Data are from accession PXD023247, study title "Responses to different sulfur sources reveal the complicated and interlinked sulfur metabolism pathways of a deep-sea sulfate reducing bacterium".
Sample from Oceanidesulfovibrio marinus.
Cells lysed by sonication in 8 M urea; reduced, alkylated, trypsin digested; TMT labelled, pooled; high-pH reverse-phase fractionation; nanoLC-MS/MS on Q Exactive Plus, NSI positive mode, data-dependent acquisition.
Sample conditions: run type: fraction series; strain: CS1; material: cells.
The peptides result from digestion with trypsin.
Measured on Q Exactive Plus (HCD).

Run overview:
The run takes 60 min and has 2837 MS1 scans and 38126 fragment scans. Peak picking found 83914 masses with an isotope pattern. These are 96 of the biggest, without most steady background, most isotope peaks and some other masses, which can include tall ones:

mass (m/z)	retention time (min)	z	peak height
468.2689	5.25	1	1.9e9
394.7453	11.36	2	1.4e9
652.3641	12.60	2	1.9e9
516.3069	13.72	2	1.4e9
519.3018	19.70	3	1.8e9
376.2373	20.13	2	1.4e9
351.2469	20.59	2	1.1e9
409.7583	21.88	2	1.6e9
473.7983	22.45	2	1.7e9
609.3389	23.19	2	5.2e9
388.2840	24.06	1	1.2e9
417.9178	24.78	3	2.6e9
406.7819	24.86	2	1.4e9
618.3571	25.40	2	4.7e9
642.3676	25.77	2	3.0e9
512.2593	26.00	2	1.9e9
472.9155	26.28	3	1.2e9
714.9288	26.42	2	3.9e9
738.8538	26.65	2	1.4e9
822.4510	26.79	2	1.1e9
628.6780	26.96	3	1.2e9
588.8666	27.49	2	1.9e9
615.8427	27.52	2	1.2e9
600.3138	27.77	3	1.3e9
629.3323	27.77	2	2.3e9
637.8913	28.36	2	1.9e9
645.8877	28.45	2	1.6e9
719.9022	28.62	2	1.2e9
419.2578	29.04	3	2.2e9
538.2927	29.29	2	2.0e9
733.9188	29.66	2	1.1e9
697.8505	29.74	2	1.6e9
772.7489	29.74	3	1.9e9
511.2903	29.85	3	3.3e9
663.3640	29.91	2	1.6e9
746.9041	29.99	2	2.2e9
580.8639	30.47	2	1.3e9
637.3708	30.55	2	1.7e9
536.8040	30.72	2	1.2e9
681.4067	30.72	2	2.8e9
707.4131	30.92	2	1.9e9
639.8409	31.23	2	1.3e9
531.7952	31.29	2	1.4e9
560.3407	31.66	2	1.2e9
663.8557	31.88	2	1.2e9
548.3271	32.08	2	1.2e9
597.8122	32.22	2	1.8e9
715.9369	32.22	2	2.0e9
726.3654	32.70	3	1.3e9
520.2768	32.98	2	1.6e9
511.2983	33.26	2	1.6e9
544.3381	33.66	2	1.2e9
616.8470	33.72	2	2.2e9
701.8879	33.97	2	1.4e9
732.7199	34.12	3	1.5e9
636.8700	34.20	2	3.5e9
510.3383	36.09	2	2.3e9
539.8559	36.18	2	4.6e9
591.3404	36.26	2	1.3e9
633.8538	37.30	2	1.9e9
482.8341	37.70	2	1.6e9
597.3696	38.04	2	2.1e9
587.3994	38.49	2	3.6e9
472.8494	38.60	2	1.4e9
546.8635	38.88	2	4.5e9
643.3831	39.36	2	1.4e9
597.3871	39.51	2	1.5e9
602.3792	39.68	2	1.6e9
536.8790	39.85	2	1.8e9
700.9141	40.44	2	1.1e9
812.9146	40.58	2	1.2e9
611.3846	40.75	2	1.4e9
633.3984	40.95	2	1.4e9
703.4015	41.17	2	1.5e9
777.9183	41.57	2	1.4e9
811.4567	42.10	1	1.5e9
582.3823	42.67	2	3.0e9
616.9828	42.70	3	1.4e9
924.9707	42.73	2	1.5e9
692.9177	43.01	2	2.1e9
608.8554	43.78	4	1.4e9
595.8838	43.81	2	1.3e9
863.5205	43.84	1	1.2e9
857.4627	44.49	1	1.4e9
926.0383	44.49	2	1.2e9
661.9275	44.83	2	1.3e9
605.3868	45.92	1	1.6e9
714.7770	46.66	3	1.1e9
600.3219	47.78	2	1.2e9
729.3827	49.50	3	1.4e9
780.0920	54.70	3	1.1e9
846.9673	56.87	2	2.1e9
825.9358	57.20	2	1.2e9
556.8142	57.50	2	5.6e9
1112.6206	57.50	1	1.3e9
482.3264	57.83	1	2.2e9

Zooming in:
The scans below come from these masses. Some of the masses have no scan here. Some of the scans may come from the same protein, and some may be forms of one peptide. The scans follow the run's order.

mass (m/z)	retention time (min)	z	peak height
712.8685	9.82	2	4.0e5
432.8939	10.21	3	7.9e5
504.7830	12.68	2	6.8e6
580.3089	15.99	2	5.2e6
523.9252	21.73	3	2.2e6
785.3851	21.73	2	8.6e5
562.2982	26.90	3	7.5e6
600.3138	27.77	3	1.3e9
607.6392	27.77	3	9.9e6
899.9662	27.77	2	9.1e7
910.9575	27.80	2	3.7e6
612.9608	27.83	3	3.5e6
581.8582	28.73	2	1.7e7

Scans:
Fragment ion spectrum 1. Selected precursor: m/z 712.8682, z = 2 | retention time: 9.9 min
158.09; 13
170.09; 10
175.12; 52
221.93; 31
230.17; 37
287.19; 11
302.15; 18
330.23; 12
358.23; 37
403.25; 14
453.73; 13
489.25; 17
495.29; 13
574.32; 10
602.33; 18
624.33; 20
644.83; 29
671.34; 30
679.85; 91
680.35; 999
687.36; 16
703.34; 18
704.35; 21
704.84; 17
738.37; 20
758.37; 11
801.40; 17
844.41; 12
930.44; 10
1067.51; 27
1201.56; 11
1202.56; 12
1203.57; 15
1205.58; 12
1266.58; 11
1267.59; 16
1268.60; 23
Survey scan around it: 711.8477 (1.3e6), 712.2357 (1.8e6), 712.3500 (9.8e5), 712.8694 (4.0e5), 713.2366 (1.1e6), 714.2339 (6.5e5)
Identified fragments:
175.12 → y1+ +R
687.36 → y6+
801.40 → y7+ +N
930.44 → y8+ +E
1067.51 → y9+ +H
358.23 → b1+ +(+229.16)-Q
495.29 → b2+ +H
624.33 → b3+ +E
738.37 → b4+ +N
453.73 → b6++ +PA
489.25 → b7++ +A
158.09 → y1-NH3+
330.23 → a1+
704.35 → parent-NH3++
230.17 → whole tag
Candidates, best first:
1) (+229.16)-QHENPAALC(+57.02)R [near certain]

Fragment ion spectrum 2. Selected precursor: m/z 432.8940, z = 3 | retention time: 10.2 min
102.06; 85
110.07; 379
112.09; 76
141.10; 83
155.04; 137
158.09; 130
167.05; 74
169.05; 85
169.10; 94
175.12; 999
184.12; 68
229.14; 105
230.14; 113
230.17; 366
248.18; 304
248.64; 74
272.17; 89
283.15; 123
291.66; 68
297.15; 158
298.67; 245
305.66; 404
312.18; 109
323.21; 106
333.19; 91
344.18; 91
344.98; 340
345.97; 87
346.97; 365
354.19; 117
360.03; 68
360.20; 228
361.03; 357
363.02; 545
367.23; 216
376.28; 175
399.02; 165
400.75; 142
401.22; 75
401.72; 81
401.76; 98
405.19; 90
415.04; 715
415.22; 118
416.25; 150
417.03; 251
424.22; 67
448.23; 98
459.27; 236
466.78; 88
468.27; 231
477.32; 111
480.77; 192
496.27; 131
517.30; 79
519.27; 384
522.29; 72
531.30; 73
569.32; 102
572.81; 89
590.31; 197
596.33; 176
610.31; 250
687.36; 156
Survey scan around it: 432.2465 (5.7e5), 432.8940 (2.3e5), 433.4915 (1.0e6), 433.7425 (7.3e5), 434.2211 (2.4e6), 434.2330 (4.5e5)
Compared with scan 1, the neutral mass is about 128.06 Da lighter. The peaks in common include that scan's y1+ and y6+. Shifted by that mass: scan 1's b2+ to 367.23 (b1+ here), b3+ to 496.27 (b2+ here), b4+ to 610.31 (b3+ here).
Identified fragments:
175.12 → y1+ +R
448.23 → y3+ +LC(+57.02)
519.27 → y4+ +A
590.31 → y5+ +A
687.36 → y6+ +P
344.18 → y6++
367.23 → b1+ +(+229.16)-H
184.12 → b1++
496.27 → b2+ +E
248.64 → b2++
610.31 → b3+ +N
305.66 → b3++
354.19 → b4++ +P
158.09 → y1-NH3+
297.15 → b3-NH3++
102.06 → E immonium
110.07 → H immonium
112.09 → R-NH3 immonium
230.17 → whole tag
Candidates, best first:
1) (+229.16)-HENPAALC(+57.02)R [near certain]

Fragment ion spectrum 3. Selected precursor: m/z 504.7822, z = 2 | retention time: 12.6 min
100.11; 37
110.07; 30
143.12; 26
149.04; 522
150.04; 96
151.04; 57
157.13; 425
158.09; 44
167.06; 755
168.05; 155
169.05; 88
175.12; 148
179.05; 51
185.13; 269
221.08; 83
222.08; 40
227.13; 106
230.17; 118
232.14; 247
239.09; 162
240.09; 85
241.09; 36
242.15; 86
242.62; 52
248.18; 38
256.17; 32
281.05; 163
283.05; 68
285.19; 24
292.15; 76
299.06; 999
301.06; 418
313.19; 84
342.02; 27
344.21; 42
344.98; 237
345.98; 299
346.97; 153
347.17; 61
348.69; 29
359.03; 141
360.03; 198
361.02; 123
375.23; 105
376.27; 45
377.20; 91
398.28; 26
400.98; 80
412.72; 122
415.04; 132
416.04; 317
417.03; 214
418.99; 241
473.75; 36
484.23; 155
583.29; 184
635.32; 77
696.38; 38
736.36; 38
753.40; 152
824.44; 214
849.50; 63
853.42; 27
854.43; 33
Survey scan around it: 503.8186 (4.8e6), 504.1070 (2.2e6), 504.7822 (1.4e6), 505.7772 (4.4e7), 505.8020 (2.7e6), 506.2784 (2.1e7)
Identified fragments:
175.12 → y1+ +R
232.14 → y2+ +G
347.17 → y3+ +D
484.23 → y4+ +H
583.29 → y5+ +V
292.15 → y5++
696.38 → y6+ +I
348.69 → y6++
753.40 → y7+ +G
377.20 → y7++
824.44 → y8+ +A
412.72 → y8++
185.13 → b2+ +AL
256.17 → b3+ +A
313.19 → b4+ +G
158.09 → y1-NH3+
157.13 → a2+
285.19 → a4+
242.15 → int. LAG
110.07 → H immonium
Candidates, best first:
1) ALAGIVHDGR [near certain]

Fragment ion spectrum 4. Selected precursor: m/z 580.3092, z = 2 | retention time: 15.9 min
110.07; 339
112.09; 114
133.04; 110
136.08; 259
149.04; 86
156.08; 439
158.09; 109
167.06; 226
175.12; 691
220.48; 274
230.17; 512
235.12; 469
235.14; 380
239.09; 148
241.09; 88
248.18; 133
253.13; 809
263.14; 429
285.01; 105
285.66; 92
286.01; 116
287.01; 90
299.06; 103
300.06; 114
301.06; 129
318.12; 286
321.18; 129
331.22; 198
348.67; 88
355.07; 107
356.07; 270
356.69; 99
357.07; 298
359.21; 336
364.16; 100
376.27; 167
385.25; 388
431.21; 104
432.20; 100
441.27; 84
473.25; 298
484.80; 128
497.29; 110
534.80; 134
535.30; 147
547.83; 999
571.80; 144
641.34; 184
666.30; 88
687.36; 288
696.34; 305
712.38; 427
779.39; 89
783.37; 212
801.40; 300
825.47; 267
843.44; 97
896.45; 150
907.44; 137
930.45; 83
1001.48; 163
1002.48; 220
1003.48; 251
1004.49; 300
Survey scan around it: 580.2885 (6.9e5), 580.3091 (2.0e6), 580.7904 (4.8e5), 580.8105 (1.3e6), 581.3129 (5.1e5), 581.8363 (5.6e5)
Against scan 2, this peptide measures about 137.06 Da lighter. The peaks in common include that scan's y1+ and y6+. Shifted by that mass: scan 2's b2+ to 359.21 (b1+ here), b3+ to 473.25 (b2+ here).
Identified fragments:
175.12 → y1+ +R
687.36 → y6+
801.40 → y7+ +N
359.21 → b1+ +(+229.16)-E
473.25 → b2+ +N
641.34 → b4+ +PA
712.38 → b5+ +A
825.47 → b6+ +L
158.09 → y1-NH3+
318.12 → y2-NH3+
431.21 → y3-NH3+
331.22 → a1+
571.80 → parent-NH3++
112.09 → R-NH3 immonium
133.04 → C(cam) immonium
230.17 → whole tag
Candidates, best first:
1) (+229.16)-ENPAALC(+57.02)R [near certain]

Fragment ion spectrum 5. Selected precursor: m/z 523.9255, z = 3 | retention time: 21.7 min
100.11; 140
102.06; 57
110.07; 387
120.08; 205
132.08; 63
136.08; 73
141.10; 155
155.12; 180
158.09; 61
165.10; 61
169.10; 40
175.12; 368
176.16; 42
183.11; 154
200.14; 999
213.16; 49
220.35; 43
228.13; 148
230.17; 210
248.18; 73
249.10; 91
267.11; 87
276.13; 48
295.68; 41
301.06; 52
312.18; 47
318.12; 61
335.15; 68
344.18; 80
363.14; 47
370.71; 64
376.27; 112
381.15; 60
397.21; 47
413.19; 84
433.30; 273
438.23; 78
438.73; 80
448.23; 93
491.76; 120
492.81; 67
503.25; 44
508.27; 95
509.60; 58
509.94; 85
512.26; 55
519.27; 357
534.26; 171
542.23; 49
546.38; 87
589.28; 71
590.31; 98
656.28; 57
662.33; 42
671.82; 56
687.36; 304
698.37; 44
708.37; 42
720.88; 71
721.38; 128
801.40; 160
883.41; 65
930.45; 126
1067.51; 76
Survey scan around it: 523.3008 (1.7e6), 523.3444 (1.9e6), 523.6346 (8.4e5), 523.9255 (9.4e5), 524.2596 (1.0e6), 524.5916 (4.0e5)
Compared with scan 1, the neutral mass is about 145.03 Da heavier. Shared peaks include that scan's y1+, y6+, y7+, y8+ and y9+. Moved by the same mass: scan 1's b4+ to 883.41 (b7+ here).
Identified fragments:
175.12 → y1+ +R
335.15 → y2+ +C(+57.02)
448.23 → y3+ +L
519.27 → y4+ +A
590.31 → y5+ +A
687.36 → y6+ +P
344.18 → y6++
801.40 → y7+ +N
930.45 → y8+ +E
1067.51 → y9+ +H
534.26 → y9++
671.82 → y11++ +FQ
228.13 → b2+ +NI
883.41 → b7+
158.09 → y1-NH3+
318.12 → y2-NH3+
589.28 → y10-H2O++
200.14 → a2+
141.10 → int. PA-CO
169.10 → int. PA
249.10 → int. HE-H2O
267.11 → int. HE
276.13 → int. FQ
363.14 → int. HEN-H2O
381.15 → int. HEN
413.19 → int. FQH
542.23 → int. FQHE
102.06 → E immonium
110.07 → H immonium
120.08 → F immonium
Candidates, best first:
1) NIFQHENPAALC(+57.02)R [near certain]

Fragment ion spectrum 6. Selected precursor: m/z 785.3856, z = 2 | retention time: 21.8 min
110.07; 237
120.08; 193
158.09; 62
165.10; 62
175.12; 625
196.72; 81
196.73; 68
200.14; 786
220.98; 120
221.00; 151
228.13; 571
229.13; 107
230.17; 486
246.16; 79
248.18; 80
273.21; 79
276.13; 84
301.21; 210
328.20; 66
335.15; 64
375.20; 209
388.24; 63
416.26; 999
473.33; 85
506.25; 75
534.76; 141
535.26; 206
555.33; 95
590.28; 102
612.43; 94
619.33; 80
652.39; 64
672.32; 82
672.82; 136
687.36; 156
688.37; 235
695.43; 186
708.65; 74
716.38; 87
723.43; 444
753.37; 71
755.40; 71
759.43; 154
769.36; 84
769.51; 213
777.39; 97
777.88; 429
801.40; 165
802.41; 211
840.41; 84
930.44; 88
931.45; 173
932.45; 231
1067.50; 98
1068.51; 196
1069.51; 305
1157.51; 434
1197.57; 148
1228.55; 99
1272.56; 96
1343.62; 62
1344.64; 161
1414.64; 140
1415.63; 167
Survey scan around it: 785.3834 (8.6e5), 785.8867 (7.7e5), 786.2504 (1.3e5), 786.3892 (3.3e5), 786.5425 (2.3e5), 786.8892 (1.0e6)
Same neutral mass as scan 5, in a different charge state and at about the same time. Recurring here: that scan's b2+, y1+, y2+, y6+, y7+, y8+ and y9+.
Identified fragments:
175.12 → y1+ +R
335.15 → y2+ +C(+57.02)
687.36 → y6+
801.40 → y7+ +N
930.44 → y8+ +E
1067.50 → y9+ +H
228.13 → b2+ +NI
375.20 → b3+ +F
769.36 → b6+ +QHE
158.09 → y1-NH3+
200.14 → a2+
110.07 → H immonium
120.08 → F immonium
Candidates, best first:
1) NIFQHENPAALC(+57.02)R [near certain]

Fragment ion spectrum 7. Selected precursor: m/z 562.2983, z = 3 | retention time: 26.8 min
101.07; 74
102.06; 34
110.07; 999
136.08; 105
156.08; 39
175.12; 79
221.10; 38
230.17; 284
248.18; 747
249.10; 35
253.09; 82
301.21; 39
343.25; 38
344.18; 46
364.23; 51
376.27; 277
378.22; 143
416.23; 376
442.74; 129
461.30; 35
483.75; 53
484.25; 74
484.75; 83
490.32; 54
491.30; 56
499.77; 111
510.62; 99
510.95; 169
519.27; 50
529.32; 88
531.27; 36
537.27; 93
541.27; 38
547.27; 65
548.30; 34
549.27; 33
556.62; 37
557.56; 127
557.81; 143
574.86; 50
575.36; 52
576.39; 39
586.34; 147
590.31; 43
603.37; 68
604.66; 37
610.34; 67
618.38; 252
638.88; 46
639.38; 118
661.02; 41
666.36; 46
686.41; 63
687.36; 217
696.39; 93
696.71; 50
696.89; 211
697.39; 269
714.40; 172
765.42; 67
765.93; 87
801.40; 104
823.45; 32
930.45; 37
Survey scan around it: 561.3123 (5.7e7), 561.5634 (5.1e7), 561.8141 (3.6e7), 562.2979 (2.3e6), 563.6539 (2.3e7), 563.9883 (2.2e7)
Relative to scan 6, the neutral mass is about 115.12 Da heavier. The peaks in common include scan 6's y1+, y6+, y7+ and y8+. Shifted by that mass: scan 6's b2+ to 343.25 (b1+ here), b3+ to 490.32 (b2+ here).
Identified fragments:
175.12 → y1+ +R
519.27 → y4+ +ALC(+57.02)
590.31 → y5+ +A
687.36 → y6+ +P
344.18 → y6++
801.40 → y7+ +N
930.45 → y8+ +E
343.25 → b1+ +(+229.16)-I
490.32 → b2+ +F
618.38 → b3+ +Q
378.22 → b4++ +H
442.74 → b5++ +E
499.77 → b6++ +N
556.62 → parent-NH3+++
101.07 → Q immonium
102.06 → E immonium
110.07 → H immonium
230.17 → whole tag
Candidates, best first:
1) (+229.16)-IFQHENPAALC(+57.02)R [near certain]

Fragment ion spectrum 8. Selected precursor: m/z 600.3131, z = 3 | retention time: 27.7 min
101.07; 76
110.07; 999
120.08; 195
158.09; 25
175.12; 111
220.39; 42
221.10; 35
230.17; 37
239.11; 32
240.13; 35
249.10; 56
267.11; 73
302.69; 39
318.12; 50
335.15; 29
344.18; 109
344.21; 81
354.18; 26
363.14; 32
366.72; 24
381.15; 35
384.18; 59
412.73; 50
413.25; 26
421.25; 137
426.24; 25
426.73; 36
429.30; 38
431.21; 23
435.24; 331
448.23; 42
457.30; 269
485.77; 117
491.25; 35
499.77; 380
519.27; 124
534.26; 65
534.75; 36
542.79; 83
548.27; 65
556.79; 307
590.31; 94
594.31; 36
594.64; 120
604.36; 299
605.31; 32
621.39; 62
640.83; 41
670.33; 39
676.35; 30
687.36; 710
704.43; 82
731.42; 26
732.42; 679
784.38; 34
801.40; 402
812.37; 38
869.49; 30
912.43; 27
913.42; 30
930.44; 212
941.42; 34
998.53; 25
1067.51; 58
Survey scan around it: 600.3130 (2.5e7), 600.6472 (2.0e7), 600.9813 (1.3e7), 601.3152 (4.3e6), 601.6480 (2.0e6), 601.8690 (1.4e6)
Compared with scan 6, the neutral mass is about 229.16 Da heavier. Shared peaks include that scan's y1+, y2+, y6+, y7+, y8+ and y9+. Moved by the same mass: that scan's b2+ to 457.30, b3+ to 604.36, b6+ to 998.53.
Identified fragments:
175.12 → y1+ +R
335.15 → y2+ +C(+57.02)
448.23 → y3+ +L
519.27 → y4+ +A
590.31 → y5+ +A
687.36 → y6+ +P
344.18 → y6++
801.40 → y7+ +N
930.44 → y8+ +E
1067.51 → y9+ +H
534.26 → y9++
344.21 → b1+ +(+229.16)-N
457.30 → b2+ +I
604.36 → b3+ +F
732.42 → b4+ +Q
869.49 → b5+ +H
435.24 → b5++
998.53 → b6+ +E
499.77 → b6++
556.79 → b7++ +N
605.31 → b8++ +P
640.83 → b9++ +A
676.35 → b10++ +A
158.09 → y1-NH3+
318.12 → y2-NH3+
431.21 → y3-NH3+
670.33 → y6-NH3+
784.38 → y7-NH3+
912.43 → y8-H2O+
913.42 → y8-NH3+
426.24 → b5-H2O++
426.73 → b5-NH3++
491.25 → b6-NH3++
548.27 → b7-NH3++
429.30 → a2+
704.43 → a4+
594.31 → parent-H2O+++
594.64 → parent-NH3+++
239.11 → int. HE-CO
240.13 → int. PAA
249.10 → int. HE-H2O
267.11 → int. HE
354.18 → int. NPAA
363.14 → int. HEN-H2O
381.15 → int. HEN
101.07 → Q immonium
110.07 → H immonium
120.08 → F immonium
230.17 → whole tag
Candidates, best first:
1) (+229.16)-NIFQHENPAALC(+57.02)R [near certain]

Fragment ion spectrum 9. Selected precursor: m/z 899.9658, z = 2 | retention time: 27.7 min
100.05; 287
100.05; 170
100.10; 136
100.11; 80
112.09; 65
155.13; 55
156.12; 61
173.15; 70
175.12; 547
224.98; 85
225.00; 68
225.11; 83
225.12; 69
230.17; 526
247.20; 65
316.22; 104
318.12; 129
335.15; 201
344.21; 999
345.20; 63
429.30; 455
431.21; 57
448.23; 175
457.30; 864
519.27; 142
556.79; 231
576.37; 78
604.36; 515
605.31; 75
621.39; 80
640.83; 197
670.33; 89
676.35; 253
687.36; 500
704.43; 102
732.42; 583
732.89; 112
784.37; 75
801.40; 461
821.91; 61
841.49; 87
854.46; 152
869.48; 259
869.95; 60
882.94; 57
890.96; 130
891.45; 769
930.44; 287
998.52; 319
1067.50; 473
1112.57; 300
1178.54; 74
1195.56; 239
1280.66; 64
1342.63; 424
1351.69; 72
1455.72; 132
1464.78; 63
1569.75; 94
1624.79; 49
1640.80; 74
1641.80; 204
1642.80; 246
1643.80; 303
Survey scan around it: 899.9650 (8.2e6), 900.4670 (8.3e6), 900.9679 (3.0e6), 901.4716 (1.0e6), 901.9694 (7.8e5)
The same neutral mass as scan 8, in a different charge state and at about the same time. Shared peaks include scan 8's y1+, y2+, y3+, y4+, y6+, y7+, y8+ and y9+.
Identified fragments:
175.12 → y1+ +R
335.15 → y2+ +C(+57.02)
448.23 → y3+ +L
519.27 → y4+ +A
687.36 → y6+ +PA
801.40 → y7+ +N
930.44 → y8+ +E
1067.50 → y9+ +H
1195.56 → y10+ +Q
1342.63 → y11+ +F
1455.72 → y12+ +I
344.21 → b1+ +(+229.16)-N
457.30 → b2+ +I
604.36 → b3+ +F
732.42 → b4+ +Q
869.48 → b5+ +H
998.52 → b6+ +E
1112.57 → b7+ +N
556.79 → b7++
605.31 → b8++ +P
1280.66 → b9+ +A
640.83 → b9++
1351.69 → b10+ +A
676.35 → b10++
1464.78 → b11+ +L
732.89 → b11++
318.12 → y2-NH3+
431.21 → y3-NH3+
670.33 → y6-NH3+
784.37 → y7-NH3+
1178.54 → y10-NH3+
316.22 → a1+
429.30 → a2+
576.37 → a3+
704.43 → a4+
841.49 → a5+
890.96 → parent-H2O++
891.45 → parent-NH3++
112.09 → R-NH3 immonium
230.17 → whole tag
Candidates, best first:
1) (+229.16)-NIFQHENPAALC(+57.02)R [near certain]

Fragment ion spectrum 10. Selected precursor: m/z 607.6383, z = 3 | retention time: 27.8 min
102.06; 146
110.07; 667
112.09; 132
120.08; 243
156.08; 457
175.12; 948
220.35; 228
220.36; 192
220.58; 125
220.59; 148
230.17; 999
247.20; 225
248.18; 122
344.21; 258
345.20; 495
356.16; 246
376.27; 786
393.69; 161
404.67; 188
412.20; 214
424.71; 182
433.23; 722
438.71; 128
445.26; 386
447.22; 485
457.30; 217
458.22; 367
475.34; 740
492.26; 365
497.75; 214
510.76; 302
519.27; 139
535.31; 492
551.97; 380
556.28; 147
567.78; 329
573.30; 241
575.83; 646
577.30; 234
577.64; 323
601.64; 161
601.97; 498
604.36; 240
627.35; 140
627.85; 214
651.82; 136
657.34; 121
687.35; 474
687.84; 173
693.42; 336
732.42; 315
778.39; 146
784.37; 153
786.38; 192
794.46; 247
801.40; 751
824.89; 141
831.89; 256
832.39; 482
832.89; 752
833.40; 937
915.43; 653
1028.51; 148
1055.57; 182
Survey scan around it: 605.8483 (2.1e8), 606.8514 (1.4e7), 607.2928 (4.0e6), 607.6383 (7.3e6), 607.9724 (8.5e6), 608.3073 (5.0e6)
Relative to scan 8, the neutral mass is about 21.98 Da heavier. Shared peaks include scan 8's b1+, b2+, b3+, b4+, y1+, y4+ and y7+. Shifted by that mass, divided by the ion's charge: scan 8's b6++ to 510.76, b7++ to 567.78, b9++ to 651.82.
Identified fragments:
175.12 → y1+ +R
519.27 → y4+ +ALC(+57.02)
801.40 → y7+ +NPA
344.21 → b1+ +(+229.16)-N
457.30 → b2+ +I
604.36 → b3+ +F
732.42 → b4+ +Q
510.76 → b6++ +HE(+21.98)
567.78 → b7++ +N
651.82 → b9++ +PA
784.37 → y7-NH3+
601.64 → parent-H2O+++
601.97 → parent-NH3+++
110.07 → H immonium
112.09 → R-NH3 immonium
120.08 → F immonium
230.17 → whole tag
Candidates, best first:
1) (+229.16)-NIFQHENPAALC(+57.02)R plus a sodium ion in place of a proton (+21.982 Da), site not determined [very likely]

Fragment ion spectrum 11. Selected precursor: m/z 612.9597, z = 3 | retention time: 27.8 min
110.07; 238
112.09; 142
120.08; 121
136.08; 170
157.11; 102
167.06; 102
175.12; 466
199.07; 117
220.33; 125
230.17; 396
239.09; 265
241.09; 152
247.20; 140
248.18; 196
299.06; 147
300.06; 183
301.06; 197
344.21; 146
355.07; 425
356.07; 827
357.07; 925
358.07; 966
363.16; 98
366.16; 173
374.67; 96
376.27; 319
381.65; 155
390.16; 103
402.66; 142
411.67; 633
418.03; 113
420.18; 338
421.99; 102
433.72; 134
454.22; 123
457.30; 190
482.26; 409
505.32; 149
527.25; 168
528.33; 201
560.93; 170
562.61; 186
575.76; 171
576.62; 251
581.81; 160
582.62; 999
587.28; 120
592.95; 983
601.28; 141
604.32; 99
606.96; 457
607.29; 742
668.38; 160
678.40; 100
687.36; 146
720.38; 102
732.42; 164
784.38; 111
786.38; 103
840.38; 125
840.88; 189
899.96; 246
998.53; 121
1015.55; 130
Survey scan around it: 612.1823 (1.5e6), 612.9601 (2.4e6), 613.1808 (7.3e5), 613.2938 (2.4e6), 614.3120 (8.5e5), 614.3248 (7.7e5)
Identified fragments: none made
Candidates, best first: no peptide assigned

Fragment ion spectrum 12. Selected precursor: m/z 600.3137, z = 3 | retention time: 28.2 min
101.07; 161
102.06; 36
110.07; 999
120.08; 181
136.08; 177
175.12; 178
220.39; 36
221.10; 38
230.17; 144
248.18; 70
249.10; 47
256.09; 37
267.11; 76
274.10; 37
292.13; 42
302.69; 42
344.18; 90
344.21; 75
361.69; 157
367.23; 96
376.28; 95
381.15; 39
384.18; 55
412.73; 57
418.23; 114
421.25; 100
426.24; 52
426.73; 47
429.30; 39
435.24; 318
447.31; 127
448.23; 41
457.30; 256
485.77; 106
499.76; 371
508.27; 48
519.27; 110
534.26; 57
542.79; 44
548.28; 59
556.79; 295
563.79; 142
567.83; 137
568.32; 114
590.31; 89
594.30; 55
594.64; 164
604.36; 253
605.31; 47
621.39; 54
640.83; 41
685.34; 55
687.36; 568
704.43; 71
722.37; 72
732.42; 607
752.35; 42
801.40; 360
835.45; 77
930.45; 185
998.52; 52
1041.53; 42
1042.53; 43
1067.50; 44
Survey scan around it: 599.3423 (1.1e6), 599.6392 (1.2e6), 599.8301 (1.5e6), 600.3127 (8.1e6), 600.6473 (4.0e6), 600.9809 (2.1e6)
The same precursor as scan 8. The peaks in common include scan 8's y4+, y5+, y6+, y6++, y7+, y8+, y9+ and y9++.
Identified fragments:
175.12 → y1+ +R
448.23 → y3+ +LC(+57.02)
519.27 → y4+ +A
590.31 → y5+ +A
687.36 → y6+ +P
344.18 → y6++
801.40 → y7+ +N
930.45 → y8+ +E
1067.50 → y9+ +H
534.26 → y9++
344.21 → b1+ +(+229.16)-N
457.30 → b2+ +I
604.36 → b3+ +F
732.42 → b4+ +Q
435.24 → b5++ +H
998.52 → b6+ +E
499.76 → b6++
556.79 → b7++ +N
605.31 → b8++ +P
640.83 → b9++ +A
426.24 → b5-H2O++
426.73 → b5-NH3++
548.28 → b7-NH3++
429.30 → a2+
704.43 → a4+
594.30 → parent-H2O+++
594.64 → parent-NH3+++
249.10 → int. HE-H2O
267.11 → int. HE
381.15 → int. HEN
101.07 → Q immonium
102.06 → E immonium
110.07 → H immonium
120.08 → F immonium
230.17 → whole tag
Candidates, best first:
1) (+229.16)-NIFQHENPAALC(+57.02)R [near certain]

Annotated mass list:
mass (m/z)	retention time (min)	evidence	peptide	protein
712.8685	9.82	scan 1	(+229.16)-QHENPAALC(+57.02)R	2-amino-3,7-dideoxy-D-threo-hept-6-ulosonate synthase (A0A6P1ZKA1)
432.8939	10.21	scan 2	(+229.16)-HENPAALC(+57.02)R	2-amino-3,7-dideoxy-D-threo-hept-6-ulosonate synthase (A0A6P1ZKA1)
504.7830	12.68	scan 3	ALAGIVHDGR	2-amino-3,7-dideoxy-D-threo-hept-6-ulosonate synthase (A0A6P1ZKA1)
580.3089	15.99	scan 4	(+229.16)-ENPAALC(+57.02)R	2-amino-3,7-dideoxy-D-threo-hept-6-ulosonate synthase (A0A6P1ZKA1)
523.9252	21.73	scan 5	NIFQHENPAALC(+57.02)R	2-amino-3,7-dideoxy-D-threo-hept-6-ulosonate synthase (A0A6P1ZKA1)
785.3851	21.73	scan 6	NIFQHENPAALC(+57.02)R	2-amino-3,7-dideoxy-D-threo-hept-6-ulosonate synthase (A0A6P1ZKA1)
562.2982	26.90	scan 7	(+229.16)-IFQHENPAALC(+57.02)R	2-amino-3,7-dideoxy-D-threo-hept-6-ulosonate synthase (A0A6P1ZKA1)
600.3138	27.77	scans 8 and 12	(+229.16)-NIFQHENPAALC(+57.02)R	2-amino-3,7-dideoxy-D-threo-hept-6-ulosonate synthase (A0A6P1ZKA1)
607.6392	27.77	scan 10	(+229.16)-NIFQHENPAALC(+57.02)R + a sodium ion in place of a proton (+21.982 Da) (site open)	2-amino-3,7-dideoxy-D-threo-hept-6-ulosonate synthase (A0A6P1ZKA1)
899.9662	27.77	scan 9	(+229.16)-NIFQHENPAALC(+57.02)R	2-amino-3,7-dideoxy-D-threo-hept-6-ulosonate synthase (A0A6P1ZKA1)
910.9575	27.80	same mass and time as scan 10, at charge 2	(+229.16)-NIFQHENPAALC(+57.02)R, carrying a sodium ion in place of a proton (+21.982 Da) at an undetermined site	2-amino-3,7-dideoxy-D-threo-hept-6-ulosonate synthase (A0A6P1ZKA1)
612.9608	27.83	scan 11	unknown	-
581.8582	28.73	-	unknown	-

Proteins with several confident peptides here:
- Scans 1, 2, 3, 4, 5, 6, 7, 8, 9, 10 and 12: 6 peptides of 2-amino-3,7-dideoxy-D-threo-hept-6-ulosonate synthase (DQK91_05050, A0A6P1ZKA1). These scans cover residues 232-254 of its 268 residues.